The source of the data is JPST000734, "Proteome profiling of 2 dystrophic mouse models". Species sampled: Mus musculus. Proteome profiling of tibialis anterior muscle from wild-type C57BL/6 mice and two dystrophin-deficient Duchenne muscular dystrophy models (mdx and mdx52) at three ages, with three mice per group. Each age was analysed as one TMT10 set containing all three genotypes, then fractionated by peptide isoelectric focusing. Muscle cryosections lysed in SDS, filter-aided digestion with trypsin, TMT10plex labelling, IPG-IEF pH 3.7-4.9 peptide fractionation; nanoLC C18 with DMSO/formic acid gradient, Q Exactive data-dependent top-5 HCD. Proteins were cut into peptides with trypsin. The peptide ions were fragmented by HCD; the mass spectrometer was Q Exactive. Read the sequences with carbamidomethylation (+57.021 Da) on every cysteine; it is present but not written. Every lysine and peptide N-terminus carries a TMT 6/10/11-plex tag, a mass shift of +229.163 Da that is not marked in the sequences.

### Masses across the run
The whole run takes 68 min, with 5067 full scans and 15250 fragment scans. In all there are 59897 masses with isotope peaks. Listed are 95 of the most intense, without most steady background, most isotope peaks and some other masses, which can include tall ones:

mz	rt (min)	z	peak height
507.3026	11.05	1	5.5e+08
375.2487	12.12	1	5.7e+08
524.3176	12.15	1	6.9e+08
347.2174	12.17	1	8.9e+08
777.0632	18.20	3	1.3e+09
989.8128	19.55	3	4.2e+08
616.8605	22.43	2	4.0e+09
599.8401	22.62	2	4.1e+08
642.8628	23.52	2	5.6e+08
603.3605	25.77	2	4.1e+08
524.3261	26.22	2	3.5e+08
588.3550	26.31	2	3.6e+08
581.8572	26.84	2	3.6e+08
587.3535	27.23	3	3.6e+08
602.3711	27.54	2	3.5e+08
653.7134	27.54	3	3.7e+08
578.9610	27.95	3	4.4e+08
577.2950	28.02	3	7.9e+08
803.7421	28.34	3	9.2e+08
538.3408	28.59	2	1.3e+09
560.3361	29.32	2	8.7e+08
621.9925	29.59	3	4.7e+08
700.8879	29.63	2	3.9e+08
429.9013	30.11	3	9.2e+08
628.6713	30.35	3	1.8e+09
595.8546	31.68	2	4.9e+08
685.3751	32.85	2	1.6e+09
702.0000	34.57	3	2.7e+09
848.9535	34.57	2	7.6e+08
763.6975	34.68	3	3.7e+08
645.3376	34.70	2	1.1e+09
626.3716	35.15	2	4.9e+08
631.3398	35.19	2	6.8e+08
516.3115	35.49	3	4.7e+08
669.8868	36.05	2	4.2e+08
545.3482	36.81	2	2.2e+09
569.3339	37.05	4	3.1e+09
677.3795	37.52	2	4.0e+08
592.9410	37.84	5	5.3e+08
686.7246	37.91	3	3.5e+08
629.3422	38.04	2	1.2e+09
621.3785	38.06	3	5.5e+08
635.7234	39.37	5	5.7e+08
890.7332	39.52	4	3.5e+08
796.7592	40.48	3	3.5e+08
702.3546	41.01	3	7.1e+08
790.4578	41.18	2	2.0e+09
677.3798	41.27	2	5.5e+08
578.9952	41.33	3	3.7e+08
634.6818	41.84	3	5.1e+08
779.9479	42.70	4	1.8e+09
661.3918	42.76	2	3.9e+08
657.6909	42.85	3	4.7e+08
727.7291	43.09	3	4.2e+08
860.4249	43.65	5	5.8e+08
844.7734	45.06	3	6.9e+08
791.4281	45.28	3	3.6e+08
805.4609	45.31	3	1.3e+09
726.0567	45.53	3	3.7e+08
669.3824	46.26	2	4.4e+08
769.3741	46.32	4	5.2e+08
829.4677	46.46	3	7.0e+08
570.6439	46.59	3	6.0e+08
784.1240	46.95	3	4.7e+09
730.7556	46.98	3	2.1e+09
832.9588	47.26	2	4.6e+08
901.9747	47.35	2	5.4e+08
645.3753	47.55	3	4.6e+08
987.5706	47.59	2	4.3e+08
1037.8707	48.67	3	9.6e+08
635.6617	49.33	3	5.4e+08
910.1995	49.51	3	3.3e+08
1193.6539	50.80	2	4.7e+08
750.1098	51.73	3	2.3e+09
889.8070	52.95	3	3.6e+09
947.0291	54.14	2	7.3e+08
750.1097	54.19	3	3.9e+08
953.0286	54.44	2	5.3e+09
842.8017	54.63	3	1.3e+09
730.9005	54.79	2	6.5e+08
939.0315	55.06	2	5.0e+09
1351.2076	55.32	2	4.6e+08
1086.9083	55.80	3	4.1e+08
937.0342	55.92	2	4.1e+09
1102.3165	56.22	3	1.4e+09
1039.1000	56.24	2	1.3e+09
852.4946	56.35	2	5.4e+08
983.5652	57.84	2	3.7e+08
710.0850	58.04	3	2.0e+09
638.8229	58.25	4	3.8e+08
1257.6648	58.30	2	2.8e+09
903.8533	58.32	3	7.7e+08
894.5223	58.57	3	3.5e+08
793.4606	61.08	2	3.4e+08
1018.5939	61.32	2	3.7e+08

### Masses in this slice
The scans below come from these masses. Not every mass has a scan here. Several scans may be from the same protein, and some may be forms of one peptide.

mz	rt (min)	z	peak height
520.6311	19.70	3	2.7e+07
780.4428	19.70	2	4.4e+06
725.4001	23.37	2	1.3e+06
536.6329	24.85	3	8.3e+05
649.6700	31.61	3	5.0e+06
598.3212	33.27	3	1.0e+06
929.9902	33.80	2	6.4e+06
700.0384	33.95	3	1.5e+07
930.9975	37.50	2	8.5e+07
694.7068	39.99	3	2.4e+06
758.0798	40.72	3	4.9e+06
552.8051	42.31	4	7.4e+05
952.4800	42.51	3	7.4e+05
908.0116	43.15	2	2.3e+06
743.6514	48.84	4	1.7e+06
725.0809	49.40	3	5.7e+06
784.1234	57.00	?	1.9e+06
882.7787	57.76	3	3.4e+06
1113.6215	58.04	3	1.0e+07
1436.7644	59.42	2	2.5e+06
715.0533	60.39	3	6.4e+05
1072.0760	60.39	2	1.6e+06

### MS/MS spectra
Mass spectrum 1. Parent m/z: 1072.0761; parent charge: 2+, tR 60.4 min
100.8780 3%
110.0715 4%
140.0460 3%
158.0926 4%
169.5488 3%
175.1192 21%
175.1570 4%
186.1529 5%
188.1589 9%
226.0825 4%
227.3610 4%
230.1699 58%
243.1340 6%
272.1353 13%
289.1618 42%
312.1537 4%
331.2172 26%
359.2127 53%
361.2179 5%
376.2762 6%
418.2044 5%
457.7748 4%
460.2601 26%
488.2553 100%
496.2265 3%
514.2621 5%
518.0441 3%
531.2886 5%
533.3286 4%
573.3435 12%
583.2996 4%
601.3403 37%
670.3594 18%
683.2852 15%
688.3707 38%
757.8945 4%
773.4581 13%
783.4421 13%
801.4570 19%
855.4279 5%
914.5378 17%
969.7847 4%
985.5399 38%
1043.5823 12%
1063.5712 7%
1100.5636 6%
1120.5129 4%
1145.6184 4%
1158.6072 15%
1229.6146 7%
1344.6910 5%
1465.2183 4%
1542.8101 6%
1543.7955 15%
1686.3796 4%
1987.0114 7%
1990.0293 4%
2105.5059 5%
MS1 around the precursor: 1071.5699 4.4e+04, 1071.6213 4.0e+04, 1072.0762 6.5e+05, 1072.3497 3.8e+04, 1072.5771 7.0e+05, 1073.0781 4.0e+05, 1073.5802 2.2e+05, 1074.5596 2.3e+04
Rank 1: EEISLLEDLNQVIENR, 99%
Annotated peaks: y1+ (175.12), y2+ (289.16), y3+ (418.20), y4+ (531.29), y8+ (985.54), y9+ (1100.56), y10+ (1229.61), y13+ (1542.81), b1+ (359.21), b2+ (488.26), b3+ (601.34), b4+ (688.37), b5+ (801.46), b6+ (914.54), b7+ (1043.58), b8+ (1158.61), y1-NH3+ (158.09), y2-NH3+ (272.14), y4-NH3+ (514.26), y7-NH3+ (855.43), b4-H2O+ (670.36), b5-H2O+ (783.44), a1+ (331.22), a2+ (460.26), a3+ (573.34), a5+ (773.46), prec-NH3++ (1063.57), int EI (243.13), cleaved tag (230.17)

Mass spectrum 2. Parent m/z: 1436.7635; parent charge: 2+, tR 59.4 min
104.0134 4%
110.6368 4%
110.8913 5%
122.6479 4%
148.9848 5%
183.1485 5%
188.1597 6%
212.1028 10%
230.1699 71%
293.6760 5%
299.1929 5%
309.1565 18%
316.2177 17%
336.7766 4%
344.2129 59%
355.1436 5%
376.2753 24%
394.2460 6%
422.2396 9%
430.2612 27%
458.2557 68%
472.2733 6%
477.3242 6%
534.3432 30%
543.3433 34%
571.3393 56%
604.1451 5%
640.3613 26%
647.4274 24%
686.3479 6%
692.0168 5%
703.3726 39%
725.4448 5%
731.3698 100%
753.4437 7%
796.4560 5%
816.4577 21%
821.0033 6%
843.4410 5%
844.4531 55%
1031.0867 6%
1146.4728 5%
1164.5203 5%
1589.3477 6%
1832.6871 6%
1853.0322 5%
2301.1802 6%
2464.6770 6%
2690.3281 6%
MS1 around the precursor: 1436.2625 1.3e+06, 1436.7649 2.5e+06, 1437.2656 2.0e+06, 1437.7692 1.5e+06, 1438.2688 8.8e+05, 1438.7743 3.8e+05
Rank 1: NNLCLPICPPNIESMEILGTK selected as M+1, 90%
Annotated peaks: y1+ (376.28), y2+ (477.32), y3+ (534.34), y4+ (647.43), y18+ (2301.18), b1+ (344.21), b2+ (458.26), b3+ (571.34), b4+ (731.37), b5+ (844.45), a1+ (316.22), a2+ (430.26), a3+ (543.34), a4+ (703.37), a5+ (816.46), int PN (212.10), int PPN (309.16), int CPP (355.14), int PPNI (422.24), cleaved tag (230.17)

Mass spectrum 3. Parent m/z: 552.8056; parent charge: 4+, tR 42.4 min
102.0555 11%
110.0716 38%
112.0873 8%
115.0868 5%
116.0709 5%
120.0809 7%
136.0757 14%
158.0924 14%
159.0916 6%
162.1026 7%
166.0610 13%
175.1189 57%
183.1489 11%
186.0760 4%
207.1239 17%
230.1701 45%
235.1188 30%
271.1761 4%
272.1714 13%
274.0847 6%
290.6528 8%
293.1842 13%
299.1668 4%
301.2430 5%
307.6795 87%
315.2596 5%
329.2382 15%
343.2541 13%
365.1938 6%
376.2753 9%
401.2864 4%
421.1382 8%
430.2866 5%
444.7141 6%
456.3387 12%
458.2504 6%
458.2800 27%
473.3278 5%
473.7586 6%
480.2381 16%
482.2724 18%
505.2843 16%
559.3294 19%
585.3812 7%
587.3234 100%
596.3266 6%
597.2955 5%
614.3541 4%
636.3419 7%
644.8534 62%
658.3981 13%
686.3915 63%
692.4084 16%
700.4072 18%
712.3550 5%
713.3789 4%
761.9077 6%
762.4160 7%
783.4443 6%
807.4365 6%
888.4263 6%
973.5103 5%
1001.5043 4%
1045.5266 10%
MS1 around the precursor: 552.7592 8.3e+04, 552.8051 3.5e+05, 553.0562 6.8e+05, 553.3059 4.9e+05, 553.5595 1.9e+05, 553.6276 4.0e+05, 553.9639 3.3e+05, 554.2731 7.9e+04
Rank 1: VEEVPHPLDRDYQLLR, 99%
Annotated peaks: y1+ (175.12), y3+ (401.29), y5+ (692.41), y6+ (807.44), y7++ (482.27), y9++ (596.33), y10++ (644.85), y11++ (713.38), y12++ (761.91), b1+ (329.24), b2+ (458.28), b3+ (587.32), b4+ (686.39), b5+ (783.44), y1-NH3+ (158.09), y2-NH3+ (271.18), y7-NH3++ (473.76), y10-NH3++ (636.34), a1+ (301.24), a2+ (430.29), a3+ (559.33), a4+ (658.40), int PH-CO (207.12), int PH (235.12), int PLDRD (597.30), imm. E (102.06), imm. H (110.07), imm. R-NH3 (112.09), imm. Y (136.08), cleaved tag (230.17), y12++ 13C (762.42)

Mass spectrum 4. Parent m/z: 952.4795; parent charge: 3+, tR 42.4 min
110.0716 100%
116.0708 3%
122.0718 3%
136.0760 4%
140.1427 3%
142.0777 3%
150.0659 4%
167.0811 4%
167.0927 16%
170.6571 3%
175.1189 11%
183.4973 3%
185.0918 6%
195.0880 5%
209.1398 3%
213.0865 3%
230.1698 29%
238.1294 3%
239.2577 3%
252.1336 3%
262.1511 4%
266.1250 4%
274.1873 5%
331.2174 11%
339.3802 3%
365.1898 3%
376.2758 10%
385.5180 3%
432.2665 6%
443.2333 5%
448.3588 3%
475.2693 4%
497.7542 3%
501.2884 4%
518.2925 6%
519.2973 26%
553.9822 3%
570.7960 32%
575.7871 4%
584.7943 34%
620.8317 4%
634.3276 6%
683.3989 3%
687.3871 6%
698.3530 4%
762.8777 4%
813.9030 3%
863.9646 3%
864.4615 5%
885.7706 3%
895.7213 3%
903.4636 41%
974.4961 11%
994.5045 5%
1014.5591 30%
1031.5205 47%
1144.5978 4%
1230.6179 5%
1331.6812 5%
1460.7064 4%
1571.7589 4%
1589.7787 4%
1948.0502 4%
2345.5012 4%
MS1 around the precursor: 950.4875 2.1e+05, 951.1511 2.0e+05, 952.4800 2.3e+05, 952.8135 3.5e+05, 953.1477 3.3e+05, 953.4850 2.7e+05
Rank 1: TTSPATDAGHVQETSEPSLQALE(me)SR, 85%; else anything else, 15%
Annotated peaks: y1+ (175.12), y2+ (262.15), y4+ (518.29), y9+ (1014.56), y12+ (1331.68), b1+ (331.22), b2+ (432.27), b3+ (519.30), b5+ (687.39), b7+ (903.46), b8+ (974.50), b9+ (1031.52), b10++ (584.79), b11++ (634.33), b12++ (698.35), b13++ (762.88), y14-NH3+ (1571.76), b3-H2O+ (501.29), b10-H2O++ (575.79), int SP-H2O (167.08), int GH-CO (167.09), int SP (185.09), int GH (195.09), int AGH (266.13), imm. H (110.07), cleaved tag (230.17)

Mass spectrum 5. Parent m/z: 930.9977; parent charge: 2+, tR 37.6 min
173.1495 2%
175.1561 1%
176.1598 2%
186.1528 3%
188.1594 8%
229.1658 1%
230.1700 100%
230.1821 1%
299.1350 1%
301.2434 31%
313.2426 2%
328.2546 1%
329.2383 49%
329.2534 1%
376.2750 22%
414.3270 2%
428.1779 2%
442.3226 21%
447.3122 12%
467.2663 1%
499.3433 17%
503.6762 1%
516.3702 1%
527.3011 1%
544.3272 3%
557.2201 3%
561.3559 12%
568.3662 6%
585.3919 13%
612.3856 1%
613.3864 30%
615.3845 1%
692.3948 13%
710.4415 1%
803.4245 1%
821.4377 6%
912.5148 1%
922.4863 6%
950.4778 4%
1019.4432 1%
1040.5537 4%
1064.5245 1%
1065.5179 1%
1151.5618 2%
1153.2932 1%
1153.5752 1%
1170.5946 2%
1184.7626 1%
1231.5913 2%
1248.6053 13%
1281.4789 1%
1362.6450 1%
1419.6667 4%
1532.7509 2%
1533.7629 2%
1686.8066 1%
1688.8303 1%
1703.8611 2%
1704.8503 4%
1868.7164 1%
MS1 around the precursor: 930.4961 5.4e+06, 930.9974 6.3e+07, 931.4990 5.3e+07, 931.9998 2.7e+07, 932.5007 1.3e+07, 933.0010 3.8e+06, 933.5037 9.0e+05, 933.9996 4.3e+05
Rank 1: VLGNPSNEEMNAK, 99%
Annotated peaks: y1+ (376.28), y2+ (447.31), y3+ (561.36), y4+ (692.39), y5+ (821.44), y6+ (950.48), y7+ (1064.52), y8+ (1151.56), y9+ (1248.61), y10+ (1362.65), y11+ (1419.67), y12+ (1532.75), b1+ (329.24), b2+ (442.32), b3+ (499.34), b4+ (613.39), b5+ (710.44), b8+ (1040.55), y3-NH3+ (544.33), y5-H2O+ (803.42), y9-NH3+ (1231.59), a1+ (301.24), a2+ (414.33), a4+ (585.39), prec-NH3++ (922.49), int NPS (299.14), int PSNE (428.18), int PSNEE (557.22), cleaved tag (230.17), y12+ 13C (1533.76)

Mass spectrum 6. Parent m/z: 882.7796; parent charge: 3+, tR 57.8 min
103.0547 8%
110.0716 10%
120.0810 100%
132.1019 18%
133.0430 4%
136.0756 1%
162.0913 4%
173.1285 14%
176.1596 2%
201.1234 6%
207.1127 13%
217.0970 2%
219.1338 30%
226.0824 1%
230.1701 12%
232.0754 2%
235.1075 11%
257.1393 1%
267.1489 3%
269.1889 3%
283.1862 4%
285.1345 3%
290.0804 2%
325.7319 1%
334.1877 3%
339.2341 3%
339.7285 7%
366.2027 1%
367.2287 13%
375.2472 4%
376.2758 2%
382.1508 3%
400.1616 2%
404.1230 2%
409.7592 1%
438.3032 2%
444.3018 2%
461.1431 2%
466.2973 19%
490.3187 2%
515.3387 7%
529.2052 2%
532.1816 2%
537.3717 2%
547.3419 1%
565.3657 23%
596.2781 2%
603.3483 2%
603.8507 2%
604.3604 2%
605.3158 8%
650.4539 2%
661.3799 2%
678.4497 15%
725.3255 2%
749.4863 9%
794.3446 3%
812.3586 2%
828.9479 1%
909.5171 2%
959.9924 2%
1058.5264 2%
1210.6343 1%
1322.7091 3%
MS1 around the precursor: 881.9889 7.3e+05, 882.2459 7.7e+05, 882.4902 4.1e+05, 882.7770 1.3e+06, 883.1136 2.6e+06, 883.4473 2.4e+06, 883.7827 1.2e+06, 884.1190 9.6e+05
Rank 1: HVVIACENGLPVHFDESFFSL, 99%
Annotated peaks: y1+ (132.10), y2+ (219.13), y3+ (366.20), b1+ (367.23), b2+ (466.30), b3+ (565.37), b3++ (283.19), b4+ (678.45), b4++ (339.73), b5+ (749.49), b5++ (375.25), b6+ (909.52), b9++ (605.32), b10+ (1322.71), y2-H2O+ (201.12), b17-H2O++ (1058.53), a1+ (339.23), a2+ (438.30), a3+ (537.37), a4+ (650.45), int SF-CO (207.11), int SF-H2O (217.10), int AC (232.08), int SF (235.11), int HF-CO (257.14), int HF (285.13), int CE (290.08), int PVH (334.19), int HFD (400.16), int CEN (404.12), int CENG (461.14), int HFDE (529.21), int PVHFD (596.28), int PVHFDE (725.33), imm. H (110.07), imm. F (120.08), imm. C(cam) (133.04), cleaved tag (230.17)

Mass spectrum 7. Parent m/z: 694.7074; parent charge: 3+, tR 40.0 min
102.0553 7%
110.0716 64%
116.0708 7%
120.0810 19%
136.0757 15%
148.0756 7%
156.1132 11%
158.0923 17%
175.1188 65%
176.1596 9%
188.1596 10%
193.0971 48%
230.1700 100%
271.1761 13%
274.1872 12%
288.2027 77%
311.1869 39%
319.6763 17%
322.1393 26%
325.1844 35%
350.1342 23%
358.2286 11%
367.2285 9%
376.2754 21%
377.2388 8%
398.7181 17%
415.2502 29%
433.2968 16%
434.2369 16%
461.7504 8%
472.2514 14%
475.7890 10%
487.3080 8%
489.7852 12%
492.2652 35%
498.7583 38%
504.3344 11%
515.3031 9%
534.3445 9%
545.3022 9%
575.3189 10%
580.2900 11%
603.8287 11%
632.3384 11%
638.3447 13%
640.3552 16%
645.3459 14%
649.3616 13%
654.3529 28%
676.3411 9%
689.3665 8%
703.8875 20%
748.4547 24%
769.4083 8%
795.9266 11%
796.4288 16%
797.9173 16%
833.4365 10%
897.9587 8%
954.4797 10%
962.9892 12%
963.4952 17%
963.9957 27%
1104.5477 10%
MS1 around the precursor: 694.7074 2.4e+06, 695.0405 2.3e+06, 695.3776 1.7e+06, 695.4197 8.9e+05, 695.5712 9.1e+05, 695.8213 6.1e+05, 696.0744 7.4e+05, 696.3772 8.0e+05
Rank 1: FDKEGNGTVMGAELR, 90%; else FDKEGNGTVMGAEIR, 5%
Annotated peaks under the best match: y1+ (175.12), y2+ (288.20), y5+ (545.30), y6+ (676.34), y11+ (1104.55), y13++ (795.93), b1+ (377.24), b2+ (492.27), b4++ (489.79), b6++ (575.32), b7++ (603.83), b8++ (654.35), b9++ (703.89), b10++ (769.41), b11++ (797.92), b12++ (833.44), b13++ (897.96), y1-NH3+ (158.09), y2-NH3+ (271.18), b8-H2O++ (645.35), imm. E (102.06), imm. F (120.08), cleaved tag (230.17), y13++ 13C (796.43)

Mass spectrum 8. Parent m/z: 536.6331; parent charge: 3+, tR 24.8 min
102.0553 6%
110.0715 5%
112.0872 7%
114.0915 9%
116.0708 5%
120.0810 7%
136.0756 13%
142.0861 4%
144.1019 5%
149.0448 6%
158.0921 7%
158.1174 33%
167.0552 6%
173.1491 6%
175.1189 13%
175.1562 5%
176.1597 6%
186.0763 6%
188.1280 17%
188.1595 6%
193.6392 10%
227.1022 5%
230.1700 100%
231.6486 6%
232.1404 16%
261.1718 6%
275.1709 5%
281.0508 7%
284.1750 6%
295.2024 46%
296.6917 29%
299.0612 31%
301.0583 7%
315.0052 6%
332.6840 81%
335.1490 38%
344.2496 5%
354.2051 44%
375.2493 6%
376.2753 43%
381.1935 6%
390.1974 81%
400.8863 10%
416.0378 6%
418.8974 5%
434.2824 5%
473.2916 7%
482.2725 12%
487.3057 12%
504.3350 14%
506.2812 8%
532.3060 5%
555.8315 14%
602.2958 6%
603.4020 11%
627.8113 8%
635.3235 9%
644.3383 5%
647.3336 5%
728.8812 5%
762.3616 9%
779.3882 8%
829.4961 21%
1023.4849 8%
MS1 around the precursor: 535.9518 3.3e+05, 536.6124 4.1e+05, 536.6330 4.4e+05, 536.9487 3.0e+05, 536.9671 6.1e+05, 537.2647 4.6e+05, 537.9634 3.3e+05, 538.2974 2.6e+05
Rank 1: RYDDPEVQK, 99%
Annotated peaks: y1+ (376.28), y2+ (504.34), y3+ (603.40), y5+ (829.50), b1++ (193.64), b2++ (275.17), b3++ (332.68), b4+ (779.39), b4++ (390.20), y2-NH3+ (487.31), b2-NH3+ (532.31), b3-NH3+ (647.33), b4-NH3+ (762.36), b4-H2O++ (381.19), imm. E (102.06), imm. R-NH3 (112.09), imm. Y (136.08), cleaved tag (230.17)

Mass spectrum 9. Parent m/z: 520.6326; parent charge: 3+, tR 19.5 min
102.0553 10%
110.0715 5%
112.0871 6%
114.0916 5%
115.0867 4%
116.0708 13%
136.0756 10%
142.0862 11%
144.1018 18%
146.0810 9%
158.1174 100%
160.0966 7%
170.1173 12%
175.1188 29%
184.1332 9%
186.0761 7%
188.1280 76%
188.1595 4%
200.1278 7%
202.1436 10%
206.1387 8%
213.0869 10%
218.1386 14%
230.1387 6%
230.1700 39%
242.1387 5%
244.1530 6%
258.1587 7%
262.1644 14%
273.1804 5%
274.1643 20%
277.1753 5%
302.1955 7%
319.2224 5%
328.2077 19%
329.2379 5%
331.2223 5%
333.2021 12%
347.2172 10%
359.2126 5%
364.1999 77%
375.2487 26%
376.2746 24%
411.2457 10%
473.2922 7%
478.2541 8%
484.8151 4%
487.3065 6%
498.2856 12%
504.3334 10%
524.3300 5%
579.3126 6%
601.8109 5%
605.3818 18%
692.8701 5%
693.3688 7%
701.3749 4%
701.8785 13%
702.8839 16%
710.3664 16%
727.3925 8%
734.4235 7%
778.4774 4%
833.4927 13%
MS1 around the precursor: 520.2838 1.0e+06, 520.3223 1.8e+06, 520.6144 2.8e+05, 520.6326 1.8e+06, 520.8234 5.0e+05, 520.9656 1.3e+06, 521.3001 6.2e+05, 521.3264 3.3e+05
Rank 1: ERPDVETQK, 99%
Annotated peaks: y1+ (376.27), y2+ (504.33), y3+ (605.38), y4+ (734.42), y5+ (833.49), b1+ (359.21), b2++ (258.16), b4+ (727.39), b4++ (364.20), b6++ (478.25), y2-NH3+ (487.31), b2-NH3+ (498.29), b4-NH3+ (710.37), imm. E (102.06), imm. R-NH3 (112.09), cleaved tag (230.17)

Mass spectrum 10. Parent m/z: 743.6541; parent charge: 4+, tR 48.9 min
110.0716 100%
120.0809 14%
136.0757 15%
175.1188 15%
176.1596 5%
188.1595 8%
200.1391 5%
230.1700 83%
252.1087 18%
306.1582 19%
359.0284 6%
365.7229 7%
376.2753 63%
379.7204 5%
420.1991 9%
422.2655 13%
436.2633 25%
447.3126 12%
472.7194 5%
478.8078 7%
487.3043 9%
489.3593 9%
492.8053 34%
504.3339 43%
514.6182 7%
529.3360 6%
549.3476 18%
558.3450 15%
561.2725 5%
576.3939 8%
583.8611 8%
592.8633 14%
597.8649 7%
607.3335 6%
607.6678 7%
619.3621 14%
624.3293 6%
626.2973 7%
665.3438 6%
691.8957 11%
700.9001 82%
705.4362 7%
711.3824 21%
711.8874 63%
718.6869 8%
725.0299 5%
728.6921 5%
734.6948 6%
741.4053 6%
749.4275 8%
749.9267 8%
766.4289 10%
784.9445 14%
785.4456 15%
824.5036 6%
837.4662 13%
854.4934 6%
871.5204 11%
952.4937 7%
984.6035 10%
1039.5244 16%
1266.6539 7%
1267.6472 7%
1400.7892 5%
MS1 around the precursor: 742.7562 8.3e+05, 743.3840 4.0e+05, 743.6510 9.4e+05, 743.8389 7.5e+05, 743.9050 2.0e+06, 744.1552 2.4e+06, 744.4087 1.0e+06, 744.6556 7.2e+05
Rank 1: GRESVLIISTDPAHNISDAFDQK, 99%
Annotated peaks: y1+ (376.28), y2+ (504.33), y3+ (619.36), y4+ (766.43), y5+ (837.47), y6+ (952.49), y7+ (1039.52), y9+ (1266.65), b5++ (379.72), b6+ (871.52), b6++ (436.26), b7+ (984.60), b7++ (492.81), b8++ (549.35), b9++ (592.86), b11+ (1400.79), b11++ (700.90), b12++ (749.43), b13++ (784.94), b15+++ (607.33), y2-NH3+ (487.30), b5-NH3+ (741.41), b6-NH3+ (854.49), b9-H2O++ (583.86), b11-H2O++ (691.90), int HN (252.11), int PAH (306.16), int PAHN (420.20), imm. H (110.07), imm. F (120.08), cleaved tag (230.17), b15+++ 13C (607.67), b12++ 13C (749.93), b13++ 13C (785.45), y9+ 13C (1267.65)

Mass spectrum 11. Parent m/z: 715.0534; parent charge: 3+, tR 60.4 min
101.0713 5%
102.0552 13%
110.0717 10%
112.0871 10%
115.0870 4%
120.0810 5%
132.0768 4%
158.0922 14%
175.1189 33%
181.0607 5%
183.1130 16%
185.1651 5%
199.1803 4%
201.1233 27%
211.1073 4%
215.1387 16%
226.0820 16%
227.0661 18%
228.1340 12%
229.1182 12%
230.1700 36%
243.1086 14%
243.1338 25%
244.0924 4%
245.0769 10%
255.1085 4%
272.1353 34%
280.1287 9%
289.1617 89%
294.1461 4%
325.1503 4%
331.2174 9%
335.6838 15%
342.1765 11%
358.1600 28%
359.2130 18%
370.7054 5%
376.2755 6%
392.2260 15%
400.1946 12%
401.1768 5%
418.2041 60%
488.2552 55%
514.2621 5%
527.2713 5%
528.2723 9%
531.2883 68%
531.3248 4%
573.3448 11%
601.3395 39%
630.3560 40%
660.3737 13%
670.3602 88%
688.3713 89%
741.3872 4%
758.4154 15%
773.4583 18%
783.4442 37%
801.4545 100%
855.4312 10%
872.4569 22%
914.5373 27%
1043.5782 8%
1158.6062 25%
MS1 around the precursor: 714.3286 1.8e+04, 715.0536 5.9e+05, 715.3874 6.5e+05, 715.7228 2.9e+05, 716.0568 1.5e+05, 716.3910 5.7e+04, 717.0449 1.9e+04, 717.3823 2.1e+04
Same neutral mass as scan 1, in a different charge state and at about the same time. Shared peaks include scan 1's b5+, b6+, b7+, b8+, y1+, y2+, y3+ and y4+.
Rank 1: EEISLLEDLNQVIENR, 99%
Annotated peaks: y1+ (175.12), y2+ (289.16), y3+ (418.20), y4+ (531.29), y5+ (630.36), y6+ (758.42), y7+ (872.46), b1+ (359.21), b2+ (488.26), b3+ (601.34), b4+ (688.37), b5+ (801.45), b6+ (914.54), b7+ (1043.58), b8+ (1158.61), y1-NH3+ (158.09), y2-NH3+ (272.14), y3-H2O+ (400.19), y3-NH3+ (401.18), y4-NH3+ (514.26), y6-NH3+ (741.39), y6-H2O++ (370.71), y7-NH3+ (855.43), b4-H2O+ (670.36), b5-H2O+ (783.44), a1+ (331.22), a3+ (573.34), a4+ (660.37), a5+ (773.46), int IS-H2O (183.11), int IS (201.12), int EI-CO (215.14), int EN-H2O (226.08), int ED-H2O (227.07), int LN (228.13), int DL (229.12), int NQ (243.11), int EI (243.13), int EN (244.09), int ED (245.08), int NQV (342.18), int LED (358.16), imm. Q (101.07), imm. E (102.06), imm. R-NH3 (112.09), cleaved tag (230.17)

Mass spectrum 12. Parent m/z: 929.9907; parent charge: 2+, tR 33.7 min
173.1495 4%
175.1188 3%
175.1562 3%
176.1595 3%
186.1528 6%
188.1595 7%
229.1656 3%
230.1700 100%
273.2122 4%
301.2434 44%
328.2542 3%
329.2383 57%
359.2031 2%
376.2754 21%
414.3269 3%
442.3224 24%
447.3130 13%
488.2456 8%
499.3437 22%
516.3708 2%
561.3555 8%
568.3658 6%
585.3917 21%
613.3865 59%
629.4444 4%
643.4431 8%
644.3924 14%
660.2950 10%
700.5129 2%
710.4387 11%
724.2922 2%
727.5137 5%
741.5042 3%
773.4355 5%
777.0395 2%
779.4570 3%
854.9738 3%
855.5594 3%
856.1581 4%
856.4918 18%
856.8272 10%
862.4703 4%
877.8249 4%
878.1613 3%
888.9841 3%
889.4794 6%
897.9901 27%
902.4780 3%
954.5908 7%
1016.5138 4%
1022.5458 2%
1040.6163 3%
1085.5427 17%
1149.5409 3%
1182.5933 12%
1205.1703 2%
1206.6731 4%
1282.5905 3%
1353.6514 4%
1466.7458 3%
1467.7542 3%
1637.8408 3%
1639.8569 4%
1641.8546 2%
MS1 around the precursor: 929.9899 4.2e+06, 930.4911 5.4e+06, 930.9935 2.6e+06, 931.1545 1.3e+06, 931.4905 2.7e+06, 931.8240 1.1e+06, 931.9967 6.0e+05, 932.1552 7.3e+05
Against scan 5, the neutral mass is about 2.01 Da lighter. Shared peaks include that scan's b1+, b2+, b3+, b4+, b5+, y1+, y2+ and y3+. Shifted by that mass: scan 5's y8+ to 1149.54.
Rank 1: VLGNPS(-h2o)NEEM(ox)NAK, 60%; else VLGNPSNE(-h2o)EM(ox)NAK, 25%; else anything else, 15%
Annotated peaks under the best match: y1+ (376.28), y2+ (447.31), y3+ (561.36), y8+ (1149.54), b1+ (329.24), b2+ (442.32), b3+ (499.34), b4+ (613.39), b5+ (710.44), b6+ (779.46), b8+ (1022.55), y4-CH4SO+ (644.39), y5-CH4SO+ (773.44), y6-CH4SO+ (902.48), y7-CH4SO+ (1016.51), y8-CH4SO+ (1085.54), y9-CH4SO+ (1182.59), y11-CH4SO+ (1353.65), y12-CH4SO+ (1466.75), a1+ (301.24), a2+ (414.33), a4+ (585.39), prec-CH4SO++ (897.99), cleaved tag (230.17), y12-CH4SO+ 13C (1467.75)

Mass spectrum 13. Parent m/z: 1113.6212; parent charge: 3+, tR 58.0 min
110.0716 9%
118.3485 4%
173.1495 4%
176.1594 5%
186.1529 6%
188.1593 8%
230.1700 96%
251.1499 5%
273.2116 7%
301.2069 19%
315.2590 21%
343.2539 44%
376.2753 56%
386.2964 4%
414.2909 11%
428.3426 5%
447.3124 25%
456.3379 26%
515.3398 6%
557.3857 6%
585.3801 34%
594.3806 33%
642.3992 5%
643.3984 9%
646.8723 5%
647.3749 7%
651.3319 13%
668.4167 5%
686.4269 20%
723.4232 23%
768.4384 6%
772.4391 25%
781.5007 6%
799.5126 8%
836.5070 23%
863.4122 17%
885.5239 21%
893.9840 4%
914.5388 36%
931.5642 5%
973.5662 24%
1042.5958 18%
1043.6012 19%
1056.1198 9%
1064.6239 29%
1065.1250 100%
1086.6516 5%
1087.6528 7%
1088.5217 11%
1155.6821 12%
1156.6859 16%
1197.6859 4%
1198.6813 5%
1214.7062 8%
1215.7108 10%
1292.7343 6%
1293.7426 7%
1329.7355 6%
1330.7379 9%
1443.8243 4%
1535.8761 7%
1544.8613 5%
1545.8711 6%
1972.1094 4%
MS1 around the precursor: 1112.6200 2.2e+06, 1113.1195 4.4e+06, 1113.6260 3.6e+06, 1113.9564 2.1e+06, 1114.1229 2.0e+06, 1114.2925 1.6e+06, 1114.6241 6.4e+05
Rank 1: AITQELPSLLGSIGLGKNPGAPN(deam)CDK, 90%
Annotated peaks: y1+ (376.28), y3+ (651.33), y5+ (863.41), y8+ (1088.52), y13++ (893.98), b1+ (301.21), b2+ (414.29), b3+ (515.34), b4+ (643.40), b5+ (772.44), b6+ (885.52), b13-NH3+ (1535.88), a1+ (273.21), a2+ (386.30), cleaved tag (230.17)

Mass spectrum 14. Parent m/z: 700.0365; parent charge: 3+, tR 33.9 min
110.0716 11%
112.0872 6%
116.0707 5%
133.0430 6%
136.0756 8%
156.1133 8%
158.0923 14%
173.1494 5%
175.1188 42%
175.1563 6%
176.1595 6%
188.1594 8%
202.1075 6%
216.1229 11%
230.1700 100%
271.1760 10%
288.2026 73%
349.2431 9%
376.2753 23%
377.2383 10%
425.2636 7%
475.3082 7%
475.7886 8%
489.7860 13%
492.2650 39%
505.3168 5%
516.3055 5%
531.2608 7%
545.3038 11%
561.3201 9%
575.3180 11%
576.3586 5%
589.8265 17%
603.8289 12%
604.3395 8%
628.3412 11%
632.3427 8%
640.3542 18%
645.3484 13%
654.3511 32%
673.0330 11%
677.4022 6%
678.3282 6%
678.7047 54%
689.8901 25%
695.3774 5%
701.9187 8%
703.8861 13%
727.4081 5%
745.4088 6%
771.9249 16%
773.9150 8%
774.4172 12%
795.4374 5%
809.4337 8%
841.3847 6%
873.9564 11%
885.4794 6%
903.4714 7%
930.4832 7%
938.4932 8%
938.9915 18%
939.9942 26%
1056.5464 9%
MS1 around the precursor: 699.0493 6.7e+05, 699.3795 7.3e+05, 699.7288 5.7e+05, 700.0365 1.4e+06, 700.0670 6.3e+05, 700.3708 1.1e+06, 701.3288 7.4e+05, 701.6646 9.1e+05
Compared with scan 7, this peptide measures about 15.99 Da heavier. Recurring here: that scan's b4++, b6++, b7++, b8++, b9++, y1+, y2+ and y5+.
Rank 1: FDKEGNGTVM(ox)GAELR, 90%; else FDKEGNGTVM(ox)GAEIR, 5%
Annotated peaks under the best match: y1+ (175.12), y2+ (288.20), y5+ (545.30), b1+ (377.24), b2+ (492.27), b3++ (425.26), b4++ (489.79), b6++ (575.32), b7++ (603.83), b8++ (654.35), b9++ (703.89), y1-NH3+ (158.09), y2-NH3+ (271.18), y6-CH4SO+ (628.34), y7-CH4SO+ (727.41), y9-CH4SO+ (885.48), y11-CH4SO+ (1056.55), b8-H2O++ (645.35), b9-NH3++ (695.38), a1+ (349.24), prec-CH4SO+++ (678.70), imm. R-NH3 (112.09), cleaved tag (230.17)

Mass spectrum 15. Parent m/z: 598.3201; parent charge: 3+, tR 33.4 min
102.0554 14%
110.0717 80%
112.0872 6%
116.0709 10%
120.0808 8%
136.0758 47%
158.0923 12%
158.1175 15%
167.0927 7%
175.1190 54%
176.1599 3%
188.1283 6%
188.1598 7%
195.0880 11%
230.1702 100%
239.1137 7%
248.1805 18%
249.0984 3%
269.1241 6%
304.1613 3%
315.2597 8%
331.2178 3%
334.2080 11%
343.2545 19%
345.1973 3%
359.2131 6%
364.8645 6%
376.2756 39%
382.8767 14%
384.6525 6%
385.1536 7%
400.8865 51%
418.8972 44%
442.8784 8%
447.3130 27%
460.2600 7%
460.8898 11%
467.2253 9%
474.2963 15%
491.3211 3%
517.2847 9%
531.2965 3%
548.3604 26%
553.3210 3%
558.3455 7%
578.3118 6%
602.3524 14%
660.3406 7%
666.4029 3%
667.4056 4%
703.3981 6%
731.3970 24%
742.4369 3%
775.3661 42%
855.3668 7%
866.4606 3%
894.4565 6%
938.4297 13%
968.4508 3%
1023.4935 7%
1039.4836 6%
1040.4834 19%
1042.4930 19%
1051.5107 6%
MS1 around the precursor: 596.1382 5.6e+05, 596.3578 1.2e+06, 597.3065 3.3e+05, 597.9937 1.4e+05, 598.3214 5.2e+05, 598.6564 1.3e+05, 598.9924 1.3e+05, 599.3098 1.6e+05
Rank 1: ETAEN(deam)YLGHTAK, 99%
Annotated peaks: y1+ (376.28), y2+ (447.31), y3+ (548.36), y5+ (742.44), b1+ (359.21), b2+ (460.26), b3+ (531.30), b4+ (660.34), b5+ (775.37), b6+ (938.43), b7+ (1051.51), y4-H2O+ (667.41), y4-H2O++ (334.21), a1+ (331.22), imm. E (102.06), imm. H (110.07), imm. Y (136.08), cleaved tag (230.17)

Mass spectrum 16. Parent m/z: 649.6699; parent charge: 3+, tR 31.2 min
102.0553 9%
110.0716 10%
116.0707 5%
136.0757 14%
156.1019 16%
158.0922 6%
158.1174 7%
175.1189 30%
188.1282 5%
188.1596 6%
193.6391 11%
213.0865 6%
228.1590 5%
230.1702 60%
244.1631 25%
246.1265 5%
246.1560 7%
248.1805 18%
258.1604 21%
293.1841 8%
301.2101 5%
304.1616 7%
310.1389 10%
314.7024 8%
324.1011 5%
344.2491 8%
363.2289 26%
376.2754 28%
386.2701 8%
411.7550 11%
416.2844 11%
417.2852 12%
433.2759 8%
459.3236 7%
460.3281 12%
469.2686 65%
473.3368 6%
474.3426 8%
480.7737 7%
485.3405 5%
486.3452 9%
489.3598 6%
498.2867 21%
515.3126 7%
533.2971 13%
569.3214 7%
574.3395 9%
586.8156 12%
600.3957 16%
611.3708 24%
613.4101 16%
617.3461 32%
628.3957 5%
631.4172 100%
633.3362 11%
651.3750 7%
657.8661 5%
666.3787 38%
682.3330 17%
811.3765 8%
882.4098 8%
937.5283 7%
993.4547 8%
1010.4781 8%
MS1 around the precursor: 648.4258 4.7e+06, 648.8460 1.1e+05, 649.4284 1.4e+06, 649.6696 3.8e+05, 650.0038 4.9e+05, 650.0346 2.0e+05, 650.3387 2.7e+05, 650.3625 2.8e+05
Rank 1: RELPPDQAEYCIAR, 99%
Annotated peaks: y1+ (175.12), y2+ (246.16), y5+ (682.33), y6+ (811.38), y7+ (882.41), y8+ (1010.48), b1+ (386.27), b1++ (193.64), b2+ (515.31), b2++ (258.16), b3+ (628.40), b3++ (314.70), b4++ (363.23), b5++ (411.76), b6+ (937.53), b6++ (469.27), b7++ (533.30), b9++ (633.34), y1-NH3+ (158.09), b2-NH3+ (498.29), b3-NH3+ (611.37), int PPD (310.14), imm. E (102.06), imm. Y (136.08), cleaved tag (230.17)

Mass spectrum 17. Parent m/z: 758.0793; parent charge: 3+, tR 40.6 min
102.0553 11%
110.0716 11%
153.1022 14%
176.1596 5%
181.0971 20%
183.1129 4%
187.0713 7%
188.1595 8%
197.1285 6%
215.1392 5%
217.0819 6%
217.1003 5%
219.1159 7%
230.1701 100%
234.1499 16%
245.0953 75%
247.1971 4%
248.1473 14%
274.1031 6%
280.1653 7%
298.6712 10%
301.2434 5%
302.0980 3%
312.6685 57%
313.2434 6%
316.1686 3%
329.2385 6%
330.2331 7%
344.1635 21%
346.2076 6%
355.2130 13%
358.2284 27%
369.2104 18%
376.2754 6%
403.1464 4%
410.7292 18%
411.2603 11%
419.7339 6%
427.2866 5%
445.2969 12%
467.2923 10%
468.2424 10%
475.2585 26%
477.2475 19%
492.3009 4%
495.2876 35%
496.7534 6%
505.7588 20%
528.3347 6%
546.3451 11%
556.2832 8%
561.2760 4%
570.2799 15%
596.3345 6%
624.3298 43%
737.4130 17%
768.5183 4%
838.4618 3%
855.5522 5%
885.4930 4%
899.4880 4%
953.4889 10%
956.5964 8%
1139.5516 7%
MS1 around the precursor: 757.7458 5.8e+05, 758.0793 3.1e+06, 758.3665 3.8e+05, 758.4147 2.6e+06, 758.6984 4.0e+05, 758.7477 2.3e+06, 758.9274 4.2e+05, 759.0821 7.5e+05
Rank 1: QHEITDGEITSKPM(ox)VL, 85%; else QHEITDGEITSKP(ox)MVL, 10%
Annotated peaks under the best match: y4+ (475.26), b1+ (358.23), b2+ (495.29), b2++ (248.15), b3+ (624.33), b3++ (312.67), b4+ (737.41), b4++ (369.21), b5+ (838.46), b5++ (419.73), b6+ (953.49), b6++ (477.25), b7++ (505.76), b8+ (1139.55), b8++ (570.28), b12++ (899.49), y4-CH4SO+ (411.26), y5-CH4SO+ (768.52), y6-CH4SO+ (855.55), y7-CH4SO+ (956.60), b5-H2O++ (410.73), b6-H2O++ (468.24), b7-H2O++ (496.75), b8-H2O++ (561.28), a1+ (330.23), a2+ (467.29), a3+ (596.33), int GE (187.07), int IT-H2O (197.13), int IT (215.14), int TD (217.08), int PM(ox)-CO (217.10), int PM(ox) (245.10), int TDG (274.10), int DGE (302.10), int PM(ox)V (344.16), int TDGE (403.15), int SK-H2O (427.29), int SK (445.30), int TSK-H2O (528.33), int TSK (546.35), imm. E (102.06), imm. H (110.07), cleaved tag (230.17)

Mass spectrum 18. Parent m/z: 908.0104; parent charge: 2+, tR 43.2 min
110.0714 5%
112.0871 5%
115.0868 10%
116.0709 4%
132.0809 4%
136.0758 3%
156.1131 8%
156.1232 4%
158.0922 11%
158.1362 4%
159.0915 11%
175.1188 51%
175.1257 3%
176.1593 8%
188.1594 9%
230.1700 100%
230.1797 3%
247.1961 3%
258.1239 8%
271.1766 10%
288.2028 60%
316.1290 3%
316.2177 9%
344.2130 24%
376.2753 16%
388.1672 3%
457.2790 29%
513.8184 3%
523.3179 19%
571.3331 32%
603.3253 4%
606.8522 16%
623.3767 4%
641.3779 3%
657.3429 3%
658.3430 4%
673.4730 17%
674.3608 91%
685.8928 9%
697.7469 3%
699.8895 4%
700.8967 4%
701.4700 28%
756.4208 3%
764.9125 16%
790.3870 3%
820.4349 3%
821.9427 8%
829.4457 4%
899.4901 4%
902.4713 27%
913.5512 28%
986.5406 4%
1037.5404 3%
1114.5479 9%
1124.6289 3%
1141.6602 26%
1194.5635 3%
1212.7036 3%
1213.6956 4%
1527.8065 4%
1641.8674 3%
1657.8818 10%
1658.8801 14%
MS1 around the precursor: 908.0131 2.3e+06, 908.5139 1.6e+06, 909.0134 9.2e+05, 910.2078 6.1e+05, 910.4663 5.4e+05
Rank 1: NKPDIDAWELR, 99%
Annotated peaks: y1+ (175.12), y2+ (288.20), y4+ (603.33), y5+ (674.36), y7+ (902.47), y9+ (1114.55), b1+ (344.21), b2+ (701.47), b4+ (913.55), b5++ (513.82), b6+ (1141.66), b6++ (571.33), b7+ (1212.70), b7++ (606.85), b8++ (699.89), b9+ (1527.81), y1-NH3+ (158.09), y2-NH3+ (271.18), b6-NH3+ (1124.63), a1+ (316.22), a2+ (673.47), prec-NH3++ (899.49), int AW (258.12), int WE (316.13), imm. R-NH3 (112.09), imm. W (159.09), cleaved tag (230.17)

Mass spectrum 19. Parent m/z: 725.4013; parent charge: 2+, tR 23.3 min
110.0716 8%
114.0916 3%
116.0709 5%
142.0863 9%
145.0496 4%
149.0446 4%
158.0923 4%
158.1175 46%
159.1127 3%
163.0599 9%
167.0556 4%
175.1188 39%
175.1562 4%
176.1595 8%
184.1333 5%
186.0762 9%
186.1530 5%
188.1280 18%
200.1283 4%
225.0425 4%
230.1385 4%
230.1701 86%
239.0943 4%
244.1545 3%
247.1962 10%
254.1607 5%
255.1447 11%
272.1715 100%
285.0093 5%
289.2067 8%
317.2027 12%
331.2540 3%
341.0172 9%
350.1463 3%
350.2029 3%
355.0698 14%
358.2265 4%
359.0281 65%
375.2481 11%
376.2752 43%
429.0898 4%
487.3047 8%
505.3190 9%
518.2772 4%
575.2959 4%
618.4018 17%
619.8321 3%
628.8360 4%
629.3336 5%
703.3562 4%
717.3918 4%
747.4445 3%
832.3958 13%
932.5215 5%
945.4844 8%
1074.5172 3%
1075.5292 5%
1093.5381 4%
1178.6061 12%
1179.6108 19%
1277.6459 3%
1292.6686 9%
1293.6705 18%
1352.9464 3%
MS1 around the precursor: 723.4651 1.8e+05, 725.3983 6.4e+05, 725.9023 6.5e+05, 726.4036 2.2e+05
Rank 1: SSNGQELEK, 99%
Annotated peaks: y1+ (376.28), y2+ (505.32), y3+ (618.40), y4+ (747.44), y6+ (932.52), b1+ (317.20), b3+ (518.28), b4+ (575.30), b5+ (703.36), b6+ (832.40), b7+ (945.48), b8+ (1074.52), y2-H2O+ (487.30), a1+ (289.21), cleaved tag (230.17)

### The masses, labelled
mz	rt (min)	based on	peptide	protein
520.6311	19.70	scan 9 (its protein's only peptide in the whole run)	ERPDVETQK	Usp4 (rests on one peptide)
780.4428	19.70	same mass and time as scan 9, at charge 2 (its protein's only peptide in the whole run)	ERPDVETQK	Usp4 (rests on one peptide)
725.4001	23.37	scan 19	SSNGQELEK	Huwe1
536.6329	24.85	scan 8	RYDDPEVQK	Hspa9
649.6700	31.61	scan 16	RELPPDQAEYCIAR	Actn1 (or a close relative)
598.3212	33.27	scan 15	ETAEN(deam)YLGHTAK	Hspa9
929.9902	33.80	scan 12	VLGNPS(-h2o)NEEM(ox)NAK (site uncertain)	Myl1
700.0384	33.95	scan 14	FDKEGNGTVM(ox)GAELR	Myl1 (or a close relative)
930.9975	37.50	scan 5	VLGNPSNEEMNAK	Myl1
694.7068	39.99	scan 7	FDKEGNGTVMGAELR	Myl1 (or a close relative)
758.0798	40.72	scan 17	QHEITDGEITSKPM(ox)VL (site uncertain)	Srl (or a close relative)
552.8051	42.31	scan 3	VEEVPHPLDRDYQLLR	Parp3
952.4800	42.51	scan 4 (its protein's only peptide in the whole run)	TTSPATDAGHVQETSEPSLQALE(me)SR	Aimp2 (rests on one peptide)
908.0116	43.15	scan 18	NKPDIDAWELR	Cox5a
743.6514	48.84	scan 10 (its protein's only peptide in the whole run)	GRESVLIISTDPAHNISDAFDQK	Get3 (rests on one peptide)
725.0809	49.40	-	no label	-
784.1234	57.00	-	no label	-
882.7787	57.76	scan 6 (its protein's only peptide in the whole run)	HVVIACENGLPVHFDESFFSL	Ang (rests on one peptide)
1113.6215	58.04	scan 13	AITQELPSLLGSIGLGKNPGAPN(deam)CDK	Srl (or a close relative)
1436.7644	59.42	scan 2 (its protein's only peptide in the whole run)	NNLCLPICPPNIESMEILGTK selected as M+1	Ly6a (rests on one peptide)
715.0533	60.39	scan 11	EEISLLEDLNQVIENR	Srl (or a close relative)
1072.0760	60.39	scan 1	EEISLLEDLNQVIENR	Srl (or a close relative)

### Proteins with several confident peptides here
- Scans 1, 11, 13 and 17: 3 peptides of Isoform 2 of Sarcalumenin (Srl, Q7TQ48-1). These scans cover residues 519-534, 747-762 and 871-896 of its 910 residues. Each could also come from a close relative.
- Scans 5, 7, 12 and 14: 2 peptides of Myosin light chain 1/3, skeletal muscle isoform (Myl1, P05977). These scans cover residues 88-100 and 133-147 of its 188 residues. 1 of the peptides could also come from a close relative.
- Scans 8 and 15: 2 peptides of Stress-70 protein, mitochondrial (Hspa9, P38647). These scans cover residues 127-135 and 176-187 of its 679 residues.